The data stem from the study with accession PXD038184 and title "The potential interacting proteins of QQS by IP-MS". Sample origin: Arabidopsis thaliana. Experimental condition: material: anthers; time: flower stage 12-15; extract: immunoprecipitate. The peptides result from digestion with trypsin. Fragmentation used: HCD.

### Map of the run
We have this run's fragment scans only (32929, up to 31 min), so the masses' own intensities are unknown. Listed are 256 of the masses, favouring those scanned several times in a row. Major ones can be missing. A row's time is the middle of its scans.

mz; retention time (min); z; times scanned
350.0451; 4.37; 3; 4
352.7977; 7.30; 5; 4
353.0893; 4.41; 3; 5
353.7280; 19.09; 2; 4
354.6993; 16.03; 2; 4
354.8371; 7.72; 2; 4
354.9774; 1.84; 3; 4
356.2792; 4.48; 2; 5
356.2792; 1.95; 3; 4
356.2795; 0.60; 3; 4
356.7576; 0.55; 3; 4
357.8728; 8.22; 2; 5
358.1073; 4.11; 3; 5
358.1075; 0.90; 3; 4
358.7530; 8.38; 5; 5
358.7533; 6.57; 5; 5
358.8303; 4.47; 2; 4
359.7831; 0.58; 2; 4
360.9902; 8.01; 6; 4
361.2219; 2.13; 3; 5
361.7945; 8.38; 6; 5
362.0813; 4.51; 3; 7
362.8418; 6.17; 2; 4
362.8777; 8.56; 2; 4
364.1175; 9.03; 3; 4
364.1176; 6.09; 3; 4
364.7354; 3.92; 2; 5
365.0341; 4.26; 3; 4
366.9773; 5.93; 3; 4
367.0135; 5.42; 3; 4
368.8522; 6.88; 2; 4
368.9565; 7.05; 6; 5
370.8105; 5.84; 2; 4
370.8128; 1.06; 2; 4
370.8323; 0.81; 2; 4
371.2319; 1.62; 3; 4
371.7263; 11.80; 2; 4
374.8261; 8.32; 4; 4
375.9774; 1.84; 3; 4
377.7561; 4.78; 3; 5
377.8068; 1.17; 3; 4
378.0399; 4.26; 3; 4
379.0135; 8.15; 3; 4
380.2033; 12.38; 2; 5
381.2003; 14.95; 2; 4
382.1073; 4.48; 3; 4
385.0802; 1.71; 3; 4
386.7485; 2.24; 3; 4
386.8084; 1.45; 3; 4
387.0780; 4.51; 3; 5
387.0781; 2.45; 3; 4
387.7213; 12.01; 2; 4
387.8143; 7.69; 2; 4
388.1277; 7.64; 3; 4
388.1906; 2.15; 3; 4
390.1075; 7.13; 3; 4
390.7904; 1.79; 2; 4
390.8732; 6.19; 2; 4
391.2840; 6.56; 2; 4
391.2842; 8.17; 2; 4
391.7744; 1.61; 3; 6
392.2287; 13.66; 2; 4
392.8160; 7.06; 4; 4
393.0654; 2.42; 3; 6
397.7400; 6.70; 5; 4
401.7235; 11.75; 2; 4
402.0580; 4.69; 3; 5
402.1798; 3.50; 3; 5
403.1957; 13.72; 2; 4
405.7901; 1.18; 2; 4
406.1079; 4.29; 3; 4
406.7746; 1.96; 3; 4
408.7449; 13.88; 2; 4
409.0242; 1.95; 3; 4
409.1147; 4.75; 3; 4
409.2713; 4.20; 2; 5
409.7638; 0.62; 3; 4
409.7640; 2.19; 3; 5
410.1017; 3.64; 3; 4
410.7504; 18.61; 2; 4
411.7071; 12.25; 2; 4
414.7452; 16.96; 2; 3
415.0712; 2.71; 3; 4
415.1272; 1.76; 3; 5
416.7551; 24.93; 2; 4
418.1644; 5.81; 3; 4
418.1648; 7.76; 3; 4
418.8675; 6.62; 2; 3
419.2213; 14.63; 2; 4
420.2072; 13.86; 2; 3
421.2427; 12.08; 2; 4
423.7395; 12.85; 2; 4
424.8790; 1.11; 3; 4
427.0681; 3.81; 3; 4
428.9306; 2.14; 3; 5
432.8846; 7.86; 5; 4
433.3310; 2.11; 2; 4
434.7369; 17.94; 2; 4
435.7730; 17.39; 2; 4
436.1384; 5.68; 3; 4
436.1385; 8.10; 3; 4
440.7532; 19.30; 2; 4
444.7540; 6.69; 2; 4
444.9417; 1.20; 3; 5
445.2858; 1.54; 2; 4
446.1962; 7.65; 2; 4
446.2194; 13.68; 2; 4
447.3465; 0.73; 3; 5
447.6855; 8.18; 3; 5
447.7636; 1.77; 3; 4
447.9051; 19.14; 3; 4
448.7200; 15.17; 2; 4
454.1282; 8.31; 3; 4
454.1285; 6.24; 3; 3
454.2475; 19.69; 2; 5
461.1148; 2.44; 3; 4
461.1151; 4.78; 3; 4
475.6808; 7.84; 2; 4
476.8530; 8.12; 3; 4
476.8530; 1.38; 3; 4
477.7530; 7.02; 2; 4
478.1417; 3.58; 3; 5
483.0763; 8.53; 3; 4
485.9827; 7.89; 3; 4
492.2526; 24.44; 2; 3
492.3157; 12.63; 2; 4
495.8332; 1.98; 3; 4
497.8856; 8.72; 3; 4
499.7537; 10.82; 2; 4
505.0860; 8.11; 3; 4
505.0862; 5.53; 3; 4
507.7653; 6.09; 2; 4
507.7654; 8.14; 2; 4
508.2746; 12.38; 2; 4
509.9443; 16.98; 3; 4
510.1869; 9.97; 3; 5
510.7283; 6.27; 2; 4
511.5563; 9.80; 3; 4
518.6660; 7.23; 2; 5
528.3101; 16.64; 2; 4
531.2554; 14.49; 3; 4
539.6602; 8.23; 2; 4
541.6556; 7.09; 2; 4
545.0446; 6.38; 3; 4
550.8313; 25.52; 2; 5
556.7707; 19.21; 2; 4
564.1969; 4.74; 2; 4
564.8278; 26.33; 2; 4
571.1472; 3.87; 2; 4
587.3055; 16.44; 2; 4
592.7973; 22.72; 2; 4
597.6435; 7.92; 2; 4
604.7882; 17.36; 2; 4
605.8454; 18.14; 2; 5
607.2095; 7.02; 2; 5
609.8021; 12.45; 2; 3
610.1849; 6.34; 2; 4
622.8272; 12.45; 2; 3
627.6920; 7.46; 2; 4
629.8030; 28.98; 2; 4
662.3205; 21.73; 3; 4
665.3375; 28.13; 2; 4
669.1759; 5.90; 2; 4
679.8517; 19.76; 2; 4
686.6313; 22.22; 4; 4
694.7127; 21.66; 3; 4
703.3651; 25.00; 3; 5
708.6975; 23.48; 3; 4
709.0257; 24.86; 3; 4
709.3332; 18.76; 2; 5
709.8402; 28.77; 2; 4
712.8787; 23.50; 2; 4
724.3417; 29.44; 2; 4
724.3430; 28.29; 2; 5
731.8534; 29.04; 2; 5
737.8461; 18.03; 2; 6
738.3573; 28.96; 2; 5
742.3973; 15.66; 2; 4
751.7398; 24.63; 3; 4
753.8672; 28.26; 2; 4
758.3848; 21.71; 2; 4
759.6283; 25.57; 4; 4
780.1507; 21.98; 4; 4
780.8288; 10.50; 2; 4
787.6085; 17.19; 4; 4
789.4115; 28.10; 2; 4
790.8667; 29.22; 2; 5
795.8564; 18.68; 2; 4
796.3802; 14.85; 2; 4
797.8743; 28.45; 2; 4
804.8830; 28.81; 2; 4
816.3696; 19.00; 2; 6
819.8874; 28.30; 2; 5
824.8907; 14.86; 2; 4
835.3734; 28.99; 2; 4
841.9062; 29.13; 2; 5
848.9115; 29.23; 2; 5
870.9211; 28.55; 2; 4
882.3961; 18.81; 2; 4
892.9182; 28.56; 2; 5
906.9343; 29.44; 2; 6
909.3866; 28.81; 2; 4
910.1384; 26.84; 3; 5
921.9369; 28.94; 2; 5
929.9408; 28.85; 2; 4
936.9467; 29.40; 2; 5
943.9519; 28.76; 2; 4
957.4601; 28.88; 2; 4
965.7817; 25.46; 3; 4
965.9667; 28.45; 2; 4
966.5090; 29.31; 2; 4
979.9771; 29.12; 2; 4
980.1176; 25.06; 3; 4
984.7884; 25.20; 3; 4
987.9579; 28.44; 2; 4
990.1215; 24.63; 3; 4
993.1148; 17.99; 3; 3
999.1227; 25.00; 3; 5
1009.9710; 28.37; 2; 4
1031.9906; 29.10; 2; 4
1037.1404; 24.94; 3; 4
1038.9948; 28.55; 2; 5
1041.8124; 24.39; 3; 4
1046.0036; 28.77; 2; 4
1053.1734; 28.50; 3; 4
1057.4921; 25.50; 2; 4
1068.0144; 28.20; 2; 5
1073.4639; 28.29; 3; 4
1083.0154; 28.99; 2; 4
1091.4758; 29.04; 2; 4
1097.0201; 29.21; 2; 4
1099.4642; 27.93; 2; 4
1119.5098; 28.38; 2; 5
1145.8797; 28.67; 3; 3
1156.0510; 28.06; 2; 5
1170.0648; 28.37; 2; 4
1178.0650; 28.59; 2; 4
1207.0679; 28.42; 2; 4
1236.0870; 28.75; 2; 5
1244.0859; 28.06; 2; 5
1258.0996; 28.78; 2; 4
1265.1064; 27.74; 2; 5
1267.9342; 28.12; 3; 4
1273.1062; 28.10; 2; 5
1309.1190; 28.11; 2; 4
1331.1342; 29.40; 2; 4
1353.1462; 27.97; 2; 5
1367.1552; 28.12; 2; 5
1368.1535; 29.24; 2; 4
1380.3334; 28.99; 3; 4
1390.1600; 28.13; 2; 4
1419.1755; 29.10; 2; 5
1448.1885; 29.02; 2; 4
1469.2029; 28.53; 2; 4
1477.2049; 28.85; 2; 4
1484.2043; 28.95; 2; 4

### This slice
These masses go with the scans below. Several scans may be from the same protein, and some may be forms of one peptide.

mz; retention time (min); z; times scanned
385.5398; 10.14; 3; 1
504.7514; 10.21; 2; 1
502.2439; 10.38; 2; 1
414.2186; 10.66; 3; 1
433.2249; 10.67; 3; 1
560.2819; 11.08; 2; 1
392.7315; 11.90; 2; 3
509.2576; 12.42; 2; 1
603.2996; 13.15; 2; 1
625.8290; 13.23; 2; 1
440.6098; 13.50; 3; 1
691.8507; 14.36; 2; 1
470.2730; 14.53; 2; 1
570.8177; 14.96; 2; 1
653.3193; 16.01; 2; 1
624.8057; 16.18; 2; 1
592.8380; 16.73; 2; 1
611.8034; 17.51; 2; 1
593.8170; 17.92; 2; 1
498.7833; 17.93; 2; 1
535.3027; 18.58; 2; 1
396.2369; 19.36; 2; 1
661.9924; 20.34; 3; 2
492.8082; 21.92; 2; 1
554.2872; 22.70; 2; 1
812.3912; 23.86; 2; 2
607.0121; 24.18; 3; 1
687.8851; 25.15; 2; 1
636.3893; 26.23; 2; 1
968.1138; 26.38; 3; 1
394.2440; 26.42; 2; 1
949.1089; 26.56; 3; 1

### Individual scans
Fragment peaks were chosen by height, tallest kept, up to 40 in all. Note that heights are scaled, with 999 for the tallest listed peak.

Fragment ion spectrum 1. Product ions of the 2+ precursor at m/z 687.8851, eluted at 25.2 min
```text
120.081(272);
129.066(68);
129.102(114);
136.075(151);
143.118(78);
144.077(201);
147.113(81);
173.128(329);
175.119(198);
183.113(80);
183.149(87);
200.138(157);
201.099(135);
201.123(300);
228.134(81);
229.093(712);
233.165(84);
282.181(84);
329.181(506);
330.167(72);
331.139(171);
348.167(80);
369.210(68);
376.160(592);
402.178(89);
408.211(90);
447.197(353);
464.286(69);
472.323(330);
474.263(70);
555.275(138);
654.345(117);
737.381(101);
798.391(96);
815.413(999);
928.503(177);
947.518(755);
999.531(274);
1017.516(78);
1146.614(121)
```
Potential peptides:
- SLQVPIASDAVFK: 0.99
Source protein: Inosine-5'-monophosphate dehydrogenase 2 (At1g16350, Q9SA34)
Interpreted peaks: Imm-F at 120.08 | y1-H2O at 129.10 | y1 at 147.11 | a2 at 173.13 | b2-H2O at 183.11 | b2 at 201.12 | internal PIA at 282.18 | b3 at 329.18 | internal PIAS at 369.21 | y4 at 464.29 | y9++ at 474.26 | internal PIASDA at 555.28 | y7 at 737.38 | y9 at 947.52

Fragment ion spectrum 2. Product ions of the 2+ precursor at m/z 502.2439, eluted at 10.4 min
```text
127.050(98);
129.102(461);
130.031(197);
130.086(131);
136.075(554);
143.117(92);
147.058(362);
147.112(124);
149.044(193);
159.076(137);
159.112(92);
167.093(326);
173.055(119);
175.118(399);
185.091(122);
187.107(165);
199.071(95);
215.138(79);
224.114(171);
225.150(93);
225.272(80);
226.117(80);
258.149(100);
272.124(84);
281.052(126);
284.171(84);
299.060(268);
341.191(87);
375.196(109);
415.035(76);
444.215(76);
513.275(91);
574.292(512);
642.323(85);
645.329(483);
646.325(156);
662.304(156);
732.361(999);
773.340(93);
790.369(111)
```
Potential peptides:
- GDVSAAQAER: 0.99
Source protein: AP-1 complex subunit mu-2 (AP1M2, O22715)
Interpreted peaks: b2 at 173.06 | y1 at 175.12 | b3 at 272.12 | y3 at 375.20 | y5 at 574.29 | y6 at 645.33 | y7 at 732.36

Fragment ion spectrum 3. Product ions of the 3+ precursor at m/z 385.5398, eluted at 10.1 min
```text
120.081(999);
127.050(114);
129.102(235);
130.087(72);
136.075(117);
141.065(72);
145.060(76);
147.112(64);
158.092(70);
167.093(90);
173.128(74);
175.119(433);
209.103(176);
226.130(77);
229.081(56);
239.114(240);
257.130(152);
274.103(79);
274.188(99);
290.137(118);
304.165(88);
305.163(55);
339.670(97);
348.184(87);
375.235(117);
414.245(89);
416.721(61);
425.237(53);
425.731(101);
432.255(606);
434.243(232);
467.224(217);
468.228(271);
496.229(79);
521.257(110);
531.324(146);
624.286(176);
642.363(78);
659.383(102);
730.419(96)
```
Potential peptides:
- TWHARLDAGK: 0.85
Source protein: Uncharacterized protein (C24_LOCUS7607, A0A5S9WXU2)
Interpreted peaks: y1-H2O at 129.10 | y1-NH3 at 130.09 | y1 at 147.11 | y8-H2O++ at 425.24 | y8-NH3++ at 425.73 | y8++ at 434.24 | b4 at 496.23 | y6 at 659.38 | y7 at 730.42

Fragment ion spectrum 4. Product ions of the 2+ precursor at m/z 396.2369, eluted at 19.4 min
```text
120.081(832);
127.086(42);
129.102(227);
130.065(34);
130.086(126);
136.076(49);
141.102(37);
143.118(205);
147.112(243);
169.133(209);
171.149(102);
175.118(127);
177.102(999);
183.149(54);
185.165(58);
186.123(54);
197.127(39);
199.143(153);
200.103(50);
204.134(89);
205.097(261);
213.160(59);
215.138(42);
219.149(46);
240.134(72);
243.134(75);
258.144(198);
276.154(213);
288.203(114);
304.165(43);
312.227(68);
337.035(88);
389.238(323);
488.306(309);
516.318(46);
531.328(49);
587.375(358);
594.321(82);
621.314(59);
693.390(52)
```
Potential peptides:
- GFVVLEK: 0.99
Source protein: Inosine-5'-monophosphate dehydrogenase 2 (At1g16350, Q9SA34)
Interpreted peaks: Imm-F at 120.08 | y1-H2O at 129.10 | y1-NH3 at 130.09 | y1 at 147.11 | internal VV-CO at 171.15 | a2 at 177.10 | internal VL-CO at 185.17 | internal VV at 199.14 | b2 at 205.10 | internal VL at 213.16 | internal LE-CO at 215.14 | internal LE at 243.13 | y2-H2O at 258.14 | y2 at 276.15 | b3 at 304.17 | internal VVL at 312.23 | y3 at 389.24 | y4 at 488.31 | b5 at 516.32 | y5 at 587.38

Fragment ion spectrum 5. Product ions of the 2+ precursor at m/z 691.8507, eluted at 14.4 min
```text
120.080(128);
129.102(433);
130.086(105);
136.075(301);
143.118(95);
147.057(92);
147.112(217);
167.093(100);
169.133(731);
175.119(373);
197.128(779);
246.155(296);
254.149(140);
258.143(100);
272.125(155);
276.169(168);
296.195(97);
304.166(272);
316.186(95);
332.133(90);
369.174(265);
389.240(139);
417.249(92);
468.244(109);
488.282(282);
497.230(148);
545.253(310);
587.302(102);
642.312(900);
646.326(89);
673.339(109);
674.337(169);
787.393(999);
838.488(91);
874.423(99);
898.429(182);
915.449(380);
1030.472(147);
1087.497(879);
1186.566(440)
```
Potential peptides:
- VPVGDQPSDIEAR: 0.99
Source protein: Dynamin-related protein 3B (DRP3B, Q8LFT2) (or a close relative)
Interpreted peaks: a2 at 169.13 | y1 at 175.12 | b2 at 197.13 | y2 at 246.16 | internal PVG at 254.15 | internal VGD at 272.13 | b3 at 296.20 | internal PVGD at 369.17 | b5 at 468.24 | y4 at 488.28 | internal PVGDQ at 497.23 | y12++ at 642.31 | y7 at 787.39 | y8-NH3 at 898.43 | y8 at 915.45 | y9 at 1030.47 | y10 at 1087.50 | y11 at 1186.57

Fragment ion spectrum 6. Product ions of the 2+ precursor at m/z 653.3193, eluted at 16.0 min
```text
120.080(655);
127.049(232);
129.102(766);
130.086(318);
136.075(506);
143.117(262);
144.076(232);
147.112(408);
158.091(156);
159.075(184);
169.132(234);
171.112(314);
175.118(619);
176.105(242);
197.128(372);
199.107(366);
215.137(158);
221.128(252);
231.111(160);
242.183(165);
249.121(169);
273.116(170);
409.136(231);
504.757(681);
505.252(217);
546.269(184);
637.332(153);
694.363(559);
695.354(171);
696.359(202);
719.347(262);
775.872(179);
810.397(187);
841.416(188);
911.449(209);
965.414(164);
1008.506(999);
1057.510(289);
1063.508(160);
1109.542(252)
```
Potential peptides:
- FTSEFPH(cam)VER: 0.25
- FTSEFPHVE(cam)R: 0.10
Source protein: Probable elongation factor 1-gamma 1 (At1g09640, O04487), if the peptide is right
Interpreted peaks, taking the likeliest candidate: Imm-F at 120.08 | y1-NH3 at 158.09 | y1 at 175.12 | a2 at 221.13 | b2-H2O at 231.11 | b2 at 249.12 | y5 at 694.36 | y6 at 841.42 | y8 at 1057.51

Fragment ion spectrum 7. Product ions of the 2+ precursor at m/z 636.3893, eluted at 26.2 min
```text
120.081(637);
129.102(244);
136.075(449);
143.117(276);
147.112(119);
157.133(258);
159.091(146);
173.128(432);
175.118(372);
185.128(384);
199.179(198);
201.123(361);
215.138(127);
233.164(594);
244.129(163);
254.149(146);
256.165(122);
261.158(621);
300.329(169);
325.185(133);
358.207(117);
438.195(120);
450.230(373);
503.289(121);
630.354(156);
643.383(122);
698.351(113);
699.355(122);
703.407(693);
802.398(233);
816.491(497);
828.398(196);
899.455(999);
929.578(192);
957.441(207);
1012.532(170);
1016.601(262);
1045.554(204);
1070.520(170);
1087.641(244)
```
Potential peptides:
- LAASLLSLNITR: 0.99
Source protein: Butyrate--CoA ligase AAE11, peroxisomal (AAE11, Q9C8D4)
Interpreted peaks: a2 at 157.13 | y1 at 175.12 | b2 at 185.13 | b3 at 256.17 | b4-H2O at 325.19 | y4 at 503.29 | y6 at 703.41 | y7 at 816.49 | y8 at 929.58 | y9 at 1016.60 | y10 at 1087.64

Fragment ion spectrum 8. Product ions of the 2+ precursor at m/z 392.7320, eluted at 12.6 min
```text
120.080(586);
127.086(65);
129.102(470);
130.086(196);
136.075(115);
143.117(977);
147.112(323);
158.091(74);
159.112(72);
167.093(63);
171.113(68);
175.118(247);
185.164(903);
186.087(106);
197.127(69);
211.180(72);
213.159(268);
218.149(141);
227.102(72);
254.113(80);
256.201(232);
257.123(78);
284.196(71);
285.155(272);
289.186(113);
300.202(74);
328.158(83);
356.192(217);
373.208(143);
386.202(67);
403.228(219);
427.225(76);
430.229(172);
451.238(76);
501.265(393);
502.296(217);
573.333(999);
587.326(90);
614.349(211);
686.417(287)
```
Potential peptides:
- (cam)-IIAGPEK: 0.85
Source protein: ATP-dependent zinc metalloprotease FTSH 5, chloroplastic (FTSH5, Q9FH02) (or a close relative)
Interpreted peaks: y1-H2O at 129.10 | y1-NH3 at 130.09 | a1 at 143.12 | y1 at 147.11 | b1 at 171.11 | a2 at 256.20 | b2 at 284.20 | y3 at 373.21 | y4 at 430.23 | y5 at 501.27 | y6 at 614.35

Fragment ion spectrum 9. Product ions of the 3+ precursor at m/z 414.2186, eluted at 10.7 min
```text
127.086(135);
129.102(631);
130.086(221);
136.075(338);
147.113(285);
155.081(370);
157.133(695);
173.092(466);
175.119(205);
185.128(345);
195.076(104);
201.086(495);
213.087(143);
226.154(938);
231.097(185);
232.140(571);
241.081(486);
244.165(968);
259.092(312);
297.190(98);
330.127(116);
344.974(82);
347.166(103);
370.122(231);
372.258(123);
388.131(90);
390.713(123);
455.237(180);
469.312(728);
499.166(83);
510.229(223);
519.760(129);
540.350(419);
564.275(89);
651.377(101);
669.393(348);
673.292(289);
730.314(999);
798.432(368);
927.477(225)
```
Potential peptides:
- LAEEEEAPKPK: 0.99
Source protein: Probable elongation factor 1-gamma 1 (At1g09640, O04487)
Interpreted peaks: y1-H2O at 129.10 | y1-NH3 at 130.09 | y1 at 147.11 | a2 at 157.13 | internal AE-CO at 173.09 | b2 at 185.13 | internal AE at 201.09 | y2-H2O at 226.15 | internal EE-CO at 231.10 | internal EE-H2O at 241.08 | y2 at 244.17 | internal EE at 259.09 | internal APK at 297.19 | internal AEE at 330.13 | y3 at 372.26 | y7-H2O++ at 390.71 | y8-H2O++ at 455.24 | y4 at 469.31 | y9-H2O++ at 519.76 | y5 at 540.35 | y6-H2O at 651.38 | y6 at 669.39 | y7 at 798.43 | y8 at 927.48

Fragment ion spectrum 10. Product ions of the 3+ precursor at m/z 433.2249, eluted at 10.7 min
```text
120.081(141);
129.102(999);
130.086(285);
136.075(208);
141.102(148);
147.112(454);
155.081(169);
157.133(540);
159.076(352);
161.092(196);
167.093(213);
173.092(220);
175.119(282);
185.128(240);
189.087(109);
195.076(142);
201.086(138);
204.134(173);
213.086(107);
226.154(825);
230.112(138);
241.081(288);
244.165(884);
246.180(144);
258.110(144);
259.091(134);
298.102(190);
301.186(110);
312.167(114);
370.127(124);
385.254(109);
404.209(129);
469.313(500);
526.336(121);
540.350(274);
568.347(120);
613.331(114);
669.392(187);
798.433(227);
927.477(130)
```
Potential peptides:
- LAE(cam)EEEAPKPK: 0.45
- (cam)-LAEEEEAPKPK: 0.25
Source protein: Probable elongation factor 1-gamma 1 (At1g09640, O04487), if the peptide is right
Interpreted peaks, taking the likeliest candidate: y1-H2O at 129.10 | y1-NH3 at 130.09 | y1 at 147.11 | a2 at 157.13 | b2 at 185.13 | y2-H2O at 226.15 | y2 at 244.17 | y4 at 469.31 | y5 at 540.35 | y6 at 669.39 | y7 at 798.43 | y8 at 927.48

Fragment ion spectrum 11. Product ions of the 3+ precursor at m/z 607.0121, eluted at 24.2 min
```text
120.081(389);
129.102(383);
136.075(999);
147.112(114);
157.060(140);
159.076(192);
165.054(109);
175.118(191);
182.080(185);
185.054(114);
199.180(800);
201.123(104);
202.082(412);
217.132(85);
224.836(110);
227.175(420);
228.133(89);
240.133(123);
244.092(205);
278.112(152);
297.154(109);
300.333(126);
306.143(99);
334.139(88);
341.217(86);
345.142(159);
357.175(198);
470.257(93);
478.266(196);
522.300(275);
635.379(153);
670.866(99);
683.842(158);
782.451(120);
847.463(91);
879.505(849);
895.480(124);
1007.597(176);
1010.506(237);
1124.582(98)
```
Potential peptides:
- IILINEIDSTTKPFSK: 0.90
Source protein: Butyrate--CoA ligase AAE11, peroxisomal (AAE11, Q9C8D4)
Interpreted peaks: Imm-F at 120.08 | y1-H2O at 129.10 | y1 at 147.11 | a2 at 199.18 | b2 at 227.18 | internal LIN at 341.22 | internal INE at 357.18 | internal LINE at 470.26 | y4 at 478.27 | y12++ at 683.84 | y8 at 895.48 | y9 at 1010.51

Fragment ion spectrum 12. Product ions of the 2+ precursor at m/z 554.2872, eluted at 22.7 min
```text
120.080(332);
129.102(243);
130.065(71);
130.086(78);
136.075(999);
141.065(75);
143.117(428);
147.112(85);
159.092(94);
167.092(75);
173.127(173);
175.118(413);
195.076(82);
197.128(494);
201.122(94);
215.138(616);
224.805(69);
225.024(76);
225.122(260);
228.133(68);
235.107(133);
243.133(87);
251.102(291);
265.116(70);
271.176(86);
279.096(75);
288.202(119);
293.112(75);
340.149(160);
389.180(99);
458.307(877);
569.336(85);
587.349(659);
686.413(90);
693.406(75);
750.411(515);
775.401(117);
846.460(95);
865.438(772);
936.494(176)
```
Potential peptides:
- ELDYEGLIR: 0.99
Source protein: Butyrate--CoA ligase AAE11, peroxisomal (AAE11, Q9C8D4)
Interpreted peaks: Imm-Y at 136.08 | y1 at 175.12 | a2 at 215.14 | b2-H2O at 225.12 | b2 at 243.13 | internal DY-CO at 251.10 | internal YE-CO at 265.12 | y2-NH3 at 271.18 | internal DY at 279.10 | y2 at 288.20 | internal YE at 293.11 | b3-H2O at 340.15 | y4 at 458.31 | y5-H2O at 569.34 | y5 at 587.35 | y6 at 750.41 | y7 at 865.44

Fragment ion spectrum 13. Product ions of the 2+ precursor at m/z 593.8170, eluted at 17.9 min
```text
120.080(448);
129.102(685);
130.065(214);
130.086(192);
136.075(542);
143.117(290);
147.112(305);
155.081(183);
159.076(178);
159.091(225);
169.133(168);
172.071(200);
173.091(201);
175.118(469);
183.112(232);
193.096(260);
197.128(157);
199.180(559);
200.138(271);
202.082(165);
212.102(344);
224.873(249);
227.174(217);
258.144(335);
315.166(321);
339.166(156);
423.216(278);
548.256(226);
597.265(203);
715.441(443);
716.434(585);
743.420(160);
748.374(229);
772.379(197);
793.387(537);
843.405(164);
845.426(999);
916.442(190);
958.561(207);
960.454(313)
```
Potential peptides:
- LLDPSLQC(pam)AR: 0.70
Source protein: Dynamin-related protein 3B (DRP3B, Q8LFT2) (or a close relative), if the peptide is right
Interpreted peaks: y1 at 175.12 | a2 at 199.18 | b2 at 227.17 | y7++ at 423.22 | y4 at 548.26 | y6 at 748.37 | y7 at 845.43 | y8 at 960.45

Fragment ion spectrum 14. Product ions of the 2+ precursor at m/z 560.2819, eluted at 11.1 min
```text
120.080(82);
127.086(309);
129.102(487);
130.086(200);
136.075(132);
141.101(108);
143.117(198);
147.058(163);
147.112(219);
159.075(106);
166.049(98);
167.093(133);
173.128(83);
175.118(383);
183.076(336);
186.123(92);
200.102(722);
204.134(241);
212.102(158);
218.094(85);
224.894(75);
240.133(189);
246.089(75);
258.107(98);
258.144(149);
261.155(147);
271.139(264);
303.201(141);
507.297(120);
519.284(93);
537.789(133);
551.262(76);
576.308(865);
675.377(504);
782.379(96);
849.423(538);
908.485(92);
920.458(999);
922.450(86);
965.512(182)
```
Potential peptides:
- AQAC(pam)VGGTSVR: 0.90
Source protein: Eukaryotic initiation factor 4A-3 (TIF4A-3, Q9CAI7)
Interpreted peaks: internal GT at 159.08 | y1 at 175.12 | b2-NH3 at 183.08 | b2 at 200.10 | internal AC(pam)-CO at 218.09 | internal AC(pam) at 246.09 | b3 at 271.14 | y5 at 519.28 | y6 at 576.31 | y7 at 675.38 | y8 at 849.42 | y9 at 920.46

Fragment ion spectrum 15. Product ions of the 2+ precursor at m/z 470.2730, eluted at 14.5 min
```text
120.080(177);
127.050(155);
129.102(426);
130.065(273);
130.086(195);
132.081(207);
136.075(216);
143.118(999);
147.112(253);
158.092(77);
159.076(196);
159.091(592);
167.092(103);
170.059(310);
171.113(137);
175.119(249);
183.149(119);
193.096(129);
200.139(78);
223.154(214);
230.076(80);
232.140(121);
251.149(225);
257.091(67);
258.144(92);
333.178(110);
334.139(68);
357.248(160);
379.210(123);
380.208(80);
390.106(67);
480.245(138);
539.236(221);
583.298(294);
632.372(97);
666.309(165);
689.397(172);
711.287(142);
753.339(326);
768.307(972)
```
Potential peptides:
- HLFGQPIK: 0.90
Source protein: Oligouridylate-binding protein 1C (UBP1C, Q9LJH8) (or a close relative)
Interpreted peaks: Imm-F at 120.08 | y1-H2O at 129.10 | y1-NH3 at 130.09 | y1 at 147.11 | a2 at 223.15 | b2 at 251.15 | y3 at 357.25 | b3-H2O at 380.21 | b5 at 583.30 | y6 at 689.40

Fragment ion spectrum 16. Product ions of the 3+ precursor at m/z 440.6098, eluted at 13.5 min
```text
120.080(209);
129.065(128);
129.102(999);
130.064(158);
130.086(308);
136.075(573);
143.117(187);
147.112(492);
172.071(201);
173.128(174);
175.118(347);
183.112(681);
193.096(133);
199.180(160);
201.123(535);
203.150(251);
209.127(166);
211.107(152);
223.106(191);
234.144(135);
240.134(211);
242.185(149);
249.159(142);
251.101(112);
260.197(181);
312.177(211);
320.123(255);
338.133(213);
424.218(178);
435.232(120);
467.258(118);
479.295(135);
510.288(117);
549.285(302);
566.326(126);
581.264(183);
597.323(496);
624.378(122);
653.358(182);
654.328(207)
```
Potential peptides:
- KLNQVLVQHIK: 0.90
Source protein: Dynamin-related protein 3B (DRP3B, Q8LFT2)
Interpreted peaks: y1-H2O at 129.10 | y1-NH3 at 130.09 | y1 at 147.11 | b2 at 242.19 | y2 at 260.20 | b4-NH3 at 467.26 | b5-NH3 at 566.33 | y5 at 624.38

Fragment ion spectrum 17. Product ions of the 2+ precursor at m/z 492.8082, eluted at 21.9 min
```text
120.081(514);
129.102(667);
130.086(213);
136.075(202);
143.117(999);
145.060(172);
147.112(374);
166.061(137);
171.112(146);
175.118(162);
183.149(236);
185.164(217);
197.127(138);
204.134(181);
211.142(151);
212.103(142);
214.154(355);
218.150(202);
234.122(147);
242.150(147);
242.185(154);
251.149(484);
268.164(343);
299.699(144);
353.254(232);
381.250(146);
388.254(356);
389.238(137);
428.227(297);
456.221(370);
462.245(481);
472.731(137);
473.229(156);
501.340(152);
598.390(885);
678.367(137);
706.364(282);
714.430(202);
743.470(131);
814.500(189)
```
Potential peptides:
- (cam)-LAQLLIEK: 0.90
Source protein: ATP-dependent zinc metalloprotease FTSH 5, chloroplastic (FTSH5, Q9FH02) (or a close relative)
Interpreted peaks: y1-H2O at 129.10 | y1-NH3 at 130.09 | a1 at 143.12 | y1 at 147.11 | b1 at 171.11 | a2 at 214.15 | b2 at 242.15 | y3 at 389.24 | y6 at 743.47 | y7 at 814.50

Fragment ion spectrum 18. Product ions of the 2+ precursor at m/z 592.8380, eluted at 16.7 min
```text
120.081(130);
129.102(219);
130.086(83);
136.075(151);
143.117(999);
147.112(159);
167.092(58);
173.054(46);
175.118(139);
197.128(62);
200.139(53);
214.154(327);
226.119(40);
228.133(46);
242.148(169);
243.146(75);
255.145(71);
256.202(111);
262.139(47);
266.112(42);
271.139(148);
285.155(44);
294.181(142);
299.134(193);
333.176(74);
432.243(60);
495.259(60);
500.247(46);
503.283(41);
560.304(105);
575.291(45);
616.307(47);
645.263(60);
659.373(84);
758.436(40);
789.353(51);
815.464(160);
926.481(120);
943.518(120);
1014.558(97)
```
Potential peptides:
- (cam)-IAQGVVGAVADK: 0.85
Source protein: Inosine-5'-monophosphate dehydrogenase 2 (At1g16350, Q9SA34) (or a close relative)
Interpreted peaks: y1-H2O at 129.10 | y1-NH3 at 130.09 | a1 at 143.12 | y1 at 147.11 | a2 at 214.15 | internal VGA at 228.13 | b2 at 242.15 | y2 at 262.14 | internal QGV at 285.16 | y3 at 333.18 | y4 at 432.24 | y5 at 503.28 | y6 at 560.30 | y7 at 659.37 | y8 at 758.44 | y9 at 815.46 | y10-NH3 at 926.48 | y10 at 943.52 | y11 at 1014.56

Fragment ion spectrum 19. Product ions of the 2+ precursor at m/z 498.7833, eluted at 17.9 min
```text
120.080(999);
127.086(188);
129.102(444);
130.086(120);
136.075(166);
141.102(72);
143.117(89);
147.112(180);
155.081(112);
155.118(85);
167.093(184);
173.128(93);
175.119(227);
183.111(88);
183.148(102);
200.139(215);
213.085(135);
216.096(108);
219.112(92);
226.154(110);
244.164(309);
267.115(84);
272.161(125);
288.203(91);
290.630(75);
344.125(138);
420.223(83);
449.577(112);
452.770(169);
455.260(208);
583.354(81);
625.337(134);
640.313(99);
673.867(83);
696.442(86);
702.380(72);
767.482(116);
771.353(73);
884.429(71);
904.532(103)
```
Potential peptides:
- (cam)-HLFGQPIK: 0.25
- H(cam)LFGQPIK: 0.15
Source protein: Oligouridylate-binding protein 1C (UBP1C, Q9LJH8) (or a close relative), if the peptide is right
Interpreted peaks, taking the likeliest candidate: Imm-F at 120.08 | y1-H2O at 129.10 | y1-NH3 at 130.09 | y1 at 147.11 | a1 at 167.09 | b5 at 640.31

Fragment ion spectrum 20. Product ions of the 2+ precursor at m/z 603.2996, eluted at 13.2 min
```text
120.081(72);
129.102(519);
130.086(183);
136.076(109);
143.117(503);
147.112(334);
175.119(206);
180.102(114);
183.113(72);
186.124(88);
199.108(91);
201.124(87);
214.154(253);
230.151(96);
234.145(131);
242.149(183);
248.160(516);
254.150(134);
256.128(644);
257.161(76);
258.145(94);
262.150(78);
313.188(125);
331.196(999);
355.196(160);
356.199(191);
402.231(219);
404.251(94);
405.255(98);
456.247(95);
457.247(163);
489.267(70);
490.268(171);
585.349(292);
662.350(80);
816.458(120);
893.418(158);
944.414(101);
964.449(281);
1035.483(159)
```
Potential peptides:
- (cam)-LAAC(cam)ATAVESR: 0.85
Source protein: Protein DJ-1 homolog B (DJ1B, Q9MAH3)
Interpreted peaks: a1 at 143.12 | y1 at 175.12 | a2 at 214.15 | b2 at 242.15 | y2 at 262.15 | b3 at 313.19 | y4 at 490.27 | y6 at 662.35 | y8 at 893.42 | y9 at 964.45 | y10 at 1035.48

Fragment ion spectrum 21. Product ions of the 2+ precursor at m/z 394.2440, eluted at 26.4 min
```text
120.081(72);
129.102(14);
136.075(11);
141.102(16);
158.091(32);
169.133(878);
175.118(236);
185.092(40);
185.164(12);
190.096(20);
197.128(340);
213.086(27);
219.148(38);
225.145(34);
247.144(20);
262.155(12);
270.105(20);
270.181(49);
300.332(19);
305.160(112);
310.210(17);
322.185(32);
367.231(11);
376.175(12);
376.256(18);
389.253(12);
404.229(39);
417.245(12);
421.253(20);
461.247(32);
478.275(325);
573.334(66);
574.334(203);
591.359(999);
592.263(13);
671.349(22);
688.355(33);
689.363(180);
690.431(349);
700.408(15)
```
Potential peptides:
- VPAVVFR: 0.45
Source protein: Glycine-rich protein (C24_LOCUS8856, A0A5S9X1A9), if the peptide is right
Interpreted peaks: Imm-F at 120.08 | y1-NH3 at 158.09 | a2 at 169.13 | y1 at 175.12 | b2 at 197.13 | internal VF-CO at 219.15 | internal VF at 247.14 | internal AVV at 270.18 | y2-NH3 at 305.16 | y2 at 322.19 | b4 at 367.23 | y3-NH3 at 404.23 | internal AVVF at 417.25 | y3 at 421.25 | y5-NH3 at 574.33 | y5 at 591.36

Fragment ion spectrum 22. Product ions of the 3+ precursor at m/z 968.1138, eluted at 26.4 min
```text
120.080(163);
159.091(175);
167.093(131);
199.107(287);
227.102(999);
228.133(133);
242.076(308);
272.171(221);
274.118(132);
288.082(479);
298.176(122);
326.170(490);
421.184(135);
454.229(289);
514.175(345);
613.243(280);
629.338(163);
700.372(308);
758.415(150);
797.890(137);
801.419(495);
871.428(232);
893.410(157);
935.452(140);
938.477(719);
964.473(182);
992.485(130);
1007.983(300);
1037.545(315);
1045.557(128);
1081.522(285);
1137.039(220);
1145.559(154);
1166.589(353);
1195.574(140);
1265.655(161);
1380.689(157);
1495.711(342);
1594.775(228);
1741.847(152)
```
Potential peptides:
- (cam)-DDPEVQFSWFVDDVEVHTAQTQPR: 0.55
- DD(cam)PEVQFSWFVDDVEVHTAQTQPR: 0.10
- D(cam)DPEVQFSWFVDDVEVHTAQTQPR: 0.10
Interpreted peaks, taking the likeliest candidate: Imm-F at 120.08 | Imm-W at 159.09 | internal PE-CO at 199.11 | internal PE at 227.10 | internal VQ at 228.13 | y2 at 272.17 | internal SW at 274.12 | b2 at 288.08 | internal PEV at 326.17 | internal FSW at 421.18 | internal PEVQ at 454.23 | b4 at 514.18 | b5 at 613.24 | y5 at 629.34 | y6 at 700.37 | y14++ at 797.89 | y7 at 801.42 | y15++ at 871.43 | y8 at 938.48 | y16++ at 964.47 | y17++ at 1007.98 | y9 at 1037.55 | y18++ at 1081.52 | y19-NH3++ at 1137.04 | y10 at 1166.59 | y11 at 1265.66 | y12 at 1380.69 | y13 at 1495.71 | y14 at 1594.78 | y15 at 1741.85

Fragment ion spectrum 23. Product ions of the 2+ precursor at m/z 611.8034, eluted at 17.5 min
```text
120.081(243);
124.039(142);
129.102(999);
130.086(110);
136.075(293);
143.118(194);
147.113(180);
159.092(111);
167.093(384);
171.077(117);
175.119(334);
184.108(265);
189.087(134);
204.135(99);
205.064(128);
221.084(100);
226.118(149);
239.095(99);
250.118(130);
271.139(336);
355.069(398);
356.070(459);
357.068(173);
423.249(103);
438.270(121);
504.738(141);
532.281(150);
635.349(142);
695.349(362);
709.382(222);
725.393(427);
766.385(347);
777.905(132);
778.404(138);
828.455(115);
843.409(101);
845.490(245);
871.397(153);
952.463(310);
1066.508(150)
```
Potential peptides:
- (cam)-VNWAYATGQR: 0.85
Source protein: Oligouridylate-binding protein 1C (UBP1C, Q9LJH8) (or a close relative)
Interpreted peaks: a1 at 129.10 | Imm-Y at 136.08 | Imm-W at 159.09 | y1 at 175.12 | b2 at 271.14 | y5 at 532.28 | y6 at 695.35 | y7 at 766.39 | y8 at 952.46 | y9 at 1066.51

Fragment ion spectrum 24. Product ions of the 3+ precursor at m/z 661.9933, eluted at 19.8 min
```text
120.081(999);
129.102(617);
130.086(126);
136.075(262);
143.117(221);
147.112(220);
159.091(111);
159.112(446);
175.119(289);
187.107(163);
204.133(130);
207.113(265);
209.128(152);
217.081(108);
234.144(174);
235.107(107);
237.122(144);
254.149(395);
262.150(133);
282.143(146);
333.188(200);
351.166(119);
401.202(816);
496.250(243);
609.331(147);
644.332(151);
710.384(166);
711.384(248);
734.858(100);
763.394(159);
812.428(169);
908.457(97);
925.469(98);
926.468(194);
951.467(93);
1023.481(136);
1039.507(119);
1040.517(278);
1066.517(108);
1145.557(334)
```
Potential peptides:
- FSGTFGNKPGGGNPFGDISK: 0.90
Source protein: Pollen coat oleosin-glycine rich protein (A0MFE6)
Interpreted peaks: Imm-F at 120.08 | y1-H2O at 129.10 | y1-NH3 at 130.09 | y1 at 147.11 | a2 at 207.11 | y2 at 234.14 | b2 at 235.11 | y10++ at 496.25 | y7 at 763.39 | y12 at 1145.56

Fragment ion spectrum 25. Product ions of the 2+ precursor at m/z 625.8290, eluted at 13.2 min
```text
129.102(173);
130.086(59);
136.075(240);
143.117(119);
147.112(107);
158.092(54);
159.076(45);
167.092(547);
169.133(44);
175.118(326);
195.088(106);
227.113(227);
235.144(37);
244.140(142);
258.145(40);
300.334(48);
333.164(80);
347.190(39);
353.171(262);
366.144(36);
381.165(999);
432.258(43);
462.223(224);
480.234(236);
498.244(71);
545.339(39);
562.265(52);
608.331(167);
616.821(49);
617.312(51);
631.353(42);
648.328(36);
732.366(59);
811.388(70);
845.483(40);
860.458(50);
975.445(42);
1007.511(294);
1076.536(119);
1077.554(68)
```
Potential peptides:
- SRPVYSGLTDR: 0.99
Source protein: Dynamin-related protein 3B (DRP3B, Q8LFT2)
Interpreted peaks: Imm-Y at 136.08 | y1-NH3 at 158.09 | y1 at 175.12 | b2-NH3 at 227.11 | b2 at 244.14 | internal SGL at 258.15 | parent-H2O++ at 616.82 | parent-NH3++ at 617.31 | y6 at 648.33 | y7 at 811.39 | b8 at 860.46 | y9 at 1007.51 | b10 at 1076.54

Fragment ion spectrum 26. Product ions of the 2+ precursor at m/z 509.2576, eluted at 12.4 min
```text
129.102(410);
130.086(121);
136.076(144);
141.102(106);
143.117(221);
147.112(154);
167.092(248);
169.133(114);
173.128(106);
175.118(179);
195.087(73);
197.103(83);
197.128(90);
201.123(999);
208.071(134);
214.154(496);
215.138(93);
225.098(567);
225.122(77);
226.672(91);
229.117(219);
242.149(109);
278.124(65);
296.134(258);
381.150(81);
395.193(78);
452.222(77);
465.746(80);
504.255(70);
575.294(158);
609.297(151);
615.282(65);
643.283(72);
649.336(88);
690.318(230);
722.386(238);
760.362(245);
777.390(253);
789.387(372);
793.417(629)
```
Potential peptides:
- SHAIEAFSR: 0.99
Source protein: T-complex protein 1 subunit beta (CCT2, Q940P8)
Interpreted peaks: y1 at 175.12 | a2 at 197.10 | b2 at 225.10 | b3-H2O at 278.12 | b3 at 296.13 | y8++ at 465.75 | b6 at 609.30 | y6 at 722.39 | y7 at 793.42

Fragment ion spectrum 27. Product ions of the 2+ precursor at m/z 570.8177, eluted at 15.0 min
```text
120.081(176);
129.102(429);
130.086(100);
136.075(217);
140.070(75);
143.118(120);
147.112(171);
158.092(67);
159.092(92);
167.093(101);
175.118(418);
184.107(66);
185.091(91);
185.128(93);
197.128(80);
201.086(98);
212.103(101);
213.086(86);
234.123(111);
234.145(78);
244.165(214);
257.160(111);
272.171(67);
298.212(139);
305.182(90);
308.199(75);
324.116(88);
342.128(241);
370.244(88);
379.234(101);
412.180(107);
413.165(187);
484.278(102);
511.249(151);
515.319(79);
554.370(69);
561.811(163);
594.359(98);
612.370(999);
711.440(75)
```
Potential peptides:
- QTEAVPPIASK: 0.99
Source protein: Probable elongation factor 1-gamma 1 (At1g09640, O04487)
Interpreted peaks: y1-H2O at 129.10 | y1-NH3 at 130.09 | y1 at 147.11 | internal IA at 185.13 | internal VP at 197.13 | internal EA at 201.09 | b2-H2O at 212.10 | b2-NH3 at 213.09 | y2 at 234.15 | y3 at 305.18 | internal PPI at 308.20 | b3-NH3 at 342.13 | internal PPIA at 379.23 | b4-H2O at 412.18 | b4-NH3 at 413.17 | b5-H2O at 511.25 | y5 at 515.32 | parent-H2O++ at 561.81 | y6-H2O at 594.36 | y6 at 612.37 | y7 at 711.44

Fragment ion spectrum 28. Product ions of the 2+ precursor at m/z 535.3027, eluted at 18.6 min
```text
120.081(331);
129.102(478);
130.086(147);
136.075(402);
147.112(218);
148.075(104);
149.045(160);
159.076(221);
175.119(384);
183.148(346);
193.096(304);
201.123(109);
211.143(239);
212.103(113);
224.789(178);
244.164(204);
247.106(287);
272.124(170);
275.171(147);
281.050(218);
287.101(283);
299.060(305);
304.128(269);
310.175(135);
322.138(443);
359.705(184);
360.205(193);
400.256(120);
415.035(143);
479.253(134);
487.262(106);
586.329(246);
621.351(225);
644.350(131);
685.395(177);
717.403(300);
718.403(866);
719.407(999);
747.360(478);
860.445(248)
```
Potential peptides:
- GVDIVVGTPGR: 0.75
Source protein: DEAD-box ATP-dependent RNA helicase 7 (RH7, Q39189), if the peptide is right
Interpreted peaks: a2 at 129.10 | y1 at 175.12 | b3 at 272.12 | y5 at 487.26 | y6 at 586.33 | y7 at 685.40

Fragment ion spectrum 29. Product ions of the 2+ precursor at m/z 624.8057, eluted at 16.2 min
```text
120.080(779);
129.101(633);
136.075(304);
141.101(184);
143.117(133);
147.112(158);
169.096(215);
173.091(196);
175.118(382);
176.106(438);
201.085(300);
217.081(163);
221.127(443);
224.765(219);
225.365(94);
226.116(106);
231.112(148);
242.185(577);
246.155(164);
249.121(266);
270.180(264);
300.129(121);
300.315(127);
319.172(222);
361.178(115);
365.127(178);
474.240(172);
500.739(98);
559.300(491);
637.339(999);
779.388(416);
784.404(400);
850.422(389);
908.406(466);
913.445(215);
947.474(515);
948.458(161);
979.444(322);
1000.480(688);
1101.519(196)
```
Potential peptides:
- FTSEFPHVER: 0.99
Source protein: Probable elongation factor 1-gamma 1 (At1g09640, O04487)
Interpreted peaks: Imm-F at 120.08 | y1 at 175.12 | a2 at 221.13 | b2-H2O at 231.11 | b2 at 249.12 | y5++ at 319.17 | y8++ at 500.74 | y5 at 637.34 | y6 at 784.40 | y7 at 913.45 | y8 at 1000.48 | y9 at 1101.52

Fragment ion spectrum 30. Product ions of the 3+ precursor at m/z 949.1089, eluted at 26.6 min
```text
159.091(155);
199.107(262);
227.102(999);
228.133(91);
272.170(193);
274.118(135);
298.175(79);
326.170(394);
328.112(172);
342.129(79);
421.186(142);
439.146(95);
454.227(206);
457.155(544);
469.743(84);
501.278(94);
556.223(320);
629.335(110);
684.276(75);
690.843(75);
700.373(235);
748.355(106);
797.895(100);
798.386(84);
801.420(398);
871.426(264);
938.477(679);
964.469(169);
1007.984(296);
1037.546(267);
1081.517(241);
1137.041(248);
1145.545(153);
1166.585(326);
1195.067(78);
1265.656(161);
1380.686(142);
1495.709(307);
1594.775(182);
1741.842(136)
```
Potential peptides:
- DDPEVQFSWFVDDVEVHTAQTQPR: 0.99
Interpreted peaks: Imm-W at 159.09 | internal PE-CO at 199.11 | internal PE at 227.10 | internal VQ at 228.13 | y2 at 272.17 | internal SW at 274.12 | internal PEV at 326.17 | b3 at 328.11 | internal DPE at 342.13 | internal FSW at 421.19 | b4-H2O at 439.15 | internal PEVQ at 454.23 | b4 at 457.16 | y8++ at 469.74 | y4 at 501.28 | b5 at 556.22 | y5 at 629.34 | b6 at 684.28 | y12++ at 690.84 | y6 at 700.37 | y13++ at 748.36 | y14++ at 797.90 | y7 at 801.42 | y15++ at 871.43 | y8 at 938.48 | y16++ at 964.47 | y17++ at 1007.98 | y9 at 1037.55 | y18++ at 1081.52 | y19-NH3++ at 1137.04 | y19++ at 1145.55 | y10 at 1166.59 | y20++ at 1195.07 | y11 at 1265.66 | y12 at 1380.69 | y13 at 1495.71 | y14 at 1594.78 | y15 at 1741.84

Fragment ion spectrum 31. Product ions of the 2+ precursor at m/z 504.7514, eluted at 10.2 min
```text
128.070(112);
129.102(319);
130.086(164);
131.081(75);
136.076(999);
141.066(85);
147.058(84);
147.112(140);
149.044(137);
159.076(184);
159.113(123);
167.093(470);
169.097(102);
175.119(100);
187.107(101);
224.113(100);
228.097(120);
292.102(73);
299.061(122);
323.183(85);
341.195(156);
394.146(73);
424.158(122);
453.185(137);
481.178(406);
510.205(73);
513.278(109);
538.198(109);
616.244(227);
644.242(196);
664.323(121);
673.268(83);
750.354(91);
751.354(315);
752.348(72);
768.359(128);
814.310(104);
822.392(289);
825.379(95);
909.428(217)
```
Potential peptides:
- VSASSSSEVR: 0.99
Source protein: DNA damage-repair/toleration protein DRT102 (DRT102, Q05212)
Interpreted peaks: a2 at 159.11 | b2-H2O at 169.10 | y1 at 175.12 | b2 at 187.11 | y6 at 664.32 | y7 at 751.35 | y8 at 822.39 | y9 at 909.43

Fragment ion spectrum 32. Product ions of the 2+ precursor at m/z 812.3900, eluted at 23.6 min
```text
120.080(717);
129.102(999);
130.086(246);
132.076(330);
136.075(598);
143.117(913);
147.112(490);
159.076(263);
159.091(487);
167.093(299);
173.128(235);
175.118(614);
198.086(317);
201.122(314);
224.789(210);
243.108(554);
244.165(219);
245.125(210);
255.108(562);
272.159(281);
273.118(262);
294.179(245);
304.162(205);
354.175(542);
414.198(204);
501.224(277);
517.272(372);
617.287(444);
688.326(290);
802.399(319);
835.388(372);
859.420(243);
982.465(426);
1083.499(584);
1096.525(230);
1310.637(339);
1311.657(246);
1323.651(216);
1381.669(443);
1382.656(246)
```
Potential peptides:
- (cam)-GQAGGLTFFAPSEER: 0.65
Source protein: ATP-dependent zinc metalloprotease FTSH 5, chloroplastic (FTSH5, Q9FH02) (or a close relative), if the peptide is right
Interpreted peaks: Imm-F at 120.08 | y1 at 175.12 | b2 at 243.11 | internal GLT at 272.16 | y2 at 304.16 | y5 at 617.29 | y6 at 688.33 | y7 at 835.39 | y8 at 982.47 | y9 at 1083.50 | y12 at 1310.64 | y13 at 1381.67

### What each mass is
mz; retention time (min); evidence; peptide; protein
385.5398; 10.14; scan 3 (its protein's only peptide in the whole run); TWHARLDAGK; Uncharacterized protein (A0A5S9WXU2) (rests on one peptide)
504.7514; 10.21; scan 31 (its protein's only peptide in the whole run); VSASSSSEVR; DRT102 (rests on one peptide)
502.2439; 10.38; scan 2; GDVSAAQAER; AP1M2
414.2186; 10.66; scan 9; LAEEEEAPKPK; At1g09640
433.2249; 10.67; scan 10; LAE(cam)EEEAPKPK (only a guess); At1g09640, if the peptide is right
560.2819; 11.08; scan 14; AQAC(pam)VGGTSVR; TIF4A-3
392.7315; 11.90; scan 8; (cam)-IIAGPEK; FTSH5 (or a close relative)
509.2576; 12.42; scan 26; SHAIEAFSR; CCT2
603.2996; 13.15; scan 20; (cam)-LAAC(cam)ATAVESR; DJ1B
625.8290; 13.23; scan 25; SRPVYSGLTDR; DRP3B
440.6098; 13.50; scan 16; KLNQVLVQHIK; DRP3B
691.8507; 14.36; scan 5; VPVGDQPSDIEAR; DRP3B (or a close relative)
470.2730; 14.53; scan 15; HLFGQPIK; UBP1C (or a close relative)
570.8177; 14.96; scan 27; QTEAVPPIASK; At1g09640
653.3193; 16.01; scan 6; FTSEFPH(cam)VER (only a guess); At1g09640, if the peptide is right
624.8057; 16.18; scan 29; FTSEFPHVER; At1g09640
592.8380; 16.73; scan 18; (cam)-IAQGVVGAVADK; At1g16350 (or a close relative)
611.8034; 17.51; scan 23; (cam)-VNWAYATGQR; UBP1C (or a close relative)
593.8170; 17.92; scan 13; LLDPSLQC(pam)AR (uncertain); DRP3B (or a close relative), if the peptide is right
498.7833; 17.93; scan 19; (cam)-HLFGQPIK (only a guess); UBP1C (or a close relative), if the peptide is right
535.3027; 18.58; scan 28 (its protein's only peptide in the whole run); GVDIVVGTPGR (uncertain); RH7, if the peptide is right (rests on one peptide)
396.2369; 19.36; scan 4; GFVVLEK; At1g16350
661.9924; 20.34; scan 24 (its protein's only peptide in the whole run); FSGTFGNKPGGGNPFGDISK; Pollen coat oleosin-glycine rich protein (A0MFE6) (rests on one peptide)
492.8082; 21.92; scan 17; (cam)-LAQLLIEK; FTSH5 (or a close relative)
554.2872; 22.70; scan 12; ELDYEGLIR; AAE11
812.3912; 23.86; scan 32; (cam)-GQAGGLTFFAPSEER (uncertain); FTSH5 (or a close relative), if the peptide is right
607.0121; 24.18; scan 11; IILINEIDSTTKPFSK; AAE11
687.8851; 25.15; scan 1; SLQVPIASDAVFK; At1g16350
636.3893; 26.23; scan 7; LAASLLSLNITR; AAE11
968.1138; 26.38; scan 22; (cam)-DDPEVQFSWFVDDVEVHTAQTQPR (uncertain); -
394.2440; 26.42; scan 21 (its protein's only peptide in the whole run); VPAVVFR (only a guess); Glycine-rich protein (A0A5S9X1A9), if the peptide is right (rests on one peptide)
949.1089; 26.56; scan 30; DDPEVQFSWFVDDVEVHTAQTQPR; -

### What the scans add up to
- Scans 1, 4 and 18: 3 peptides of Inosine-5'-monophosphate dehydrogenase 2 (At1g16350, Q9SA34). These scans cover residues 99-111, 195-201 and 427-438 of its 502 residues. 1 of the peptides could also come from a close relative.
- Scans 5, 16 and 25: 3 peptides of Dynamin-related protein 3B (DRP3B, Q8LFT2). These scans cover residues 164-176, 282-292 and 301-311 of its 780 residues. 1 of the peptides could also come from a close relative. Scan 13 may belong here too.
- Scans 7, 11 and 12: 3 peptides of Butyrate--CoA ligase AAE11, peroxisomal (AAE11, Q9C8D4). These scans cover residues 52-63 and 143-167 of its 572 residues.
- Scans 8 and 17: 2 peptides of ATP-dependent zinc metalloprotease FTSH 5, chloroplastic (FTSH5, Q9FH02). These scans cover residues 490-496 and 675-682 of its 704 residues. Each could also come from a close relative. Scan 32 may belong here too.
- Scans 9, 27 and 29: 3 peptides of Probable elongation factor 1-gamma 1 (At1g09640, O04487). These scans cover residues 179-188, 208-218 and 243-253 of its 414 residues. Scans 6 and 10 may belong here too.
- Scans 15 and 23: 2 peptides of Oligouridylate-binding protein 1C (UBP1C, Q9LJH8). These scans cover residues 120-137 of its 427 residues. Each could also come from a close relative. Scan 19 may belong here too.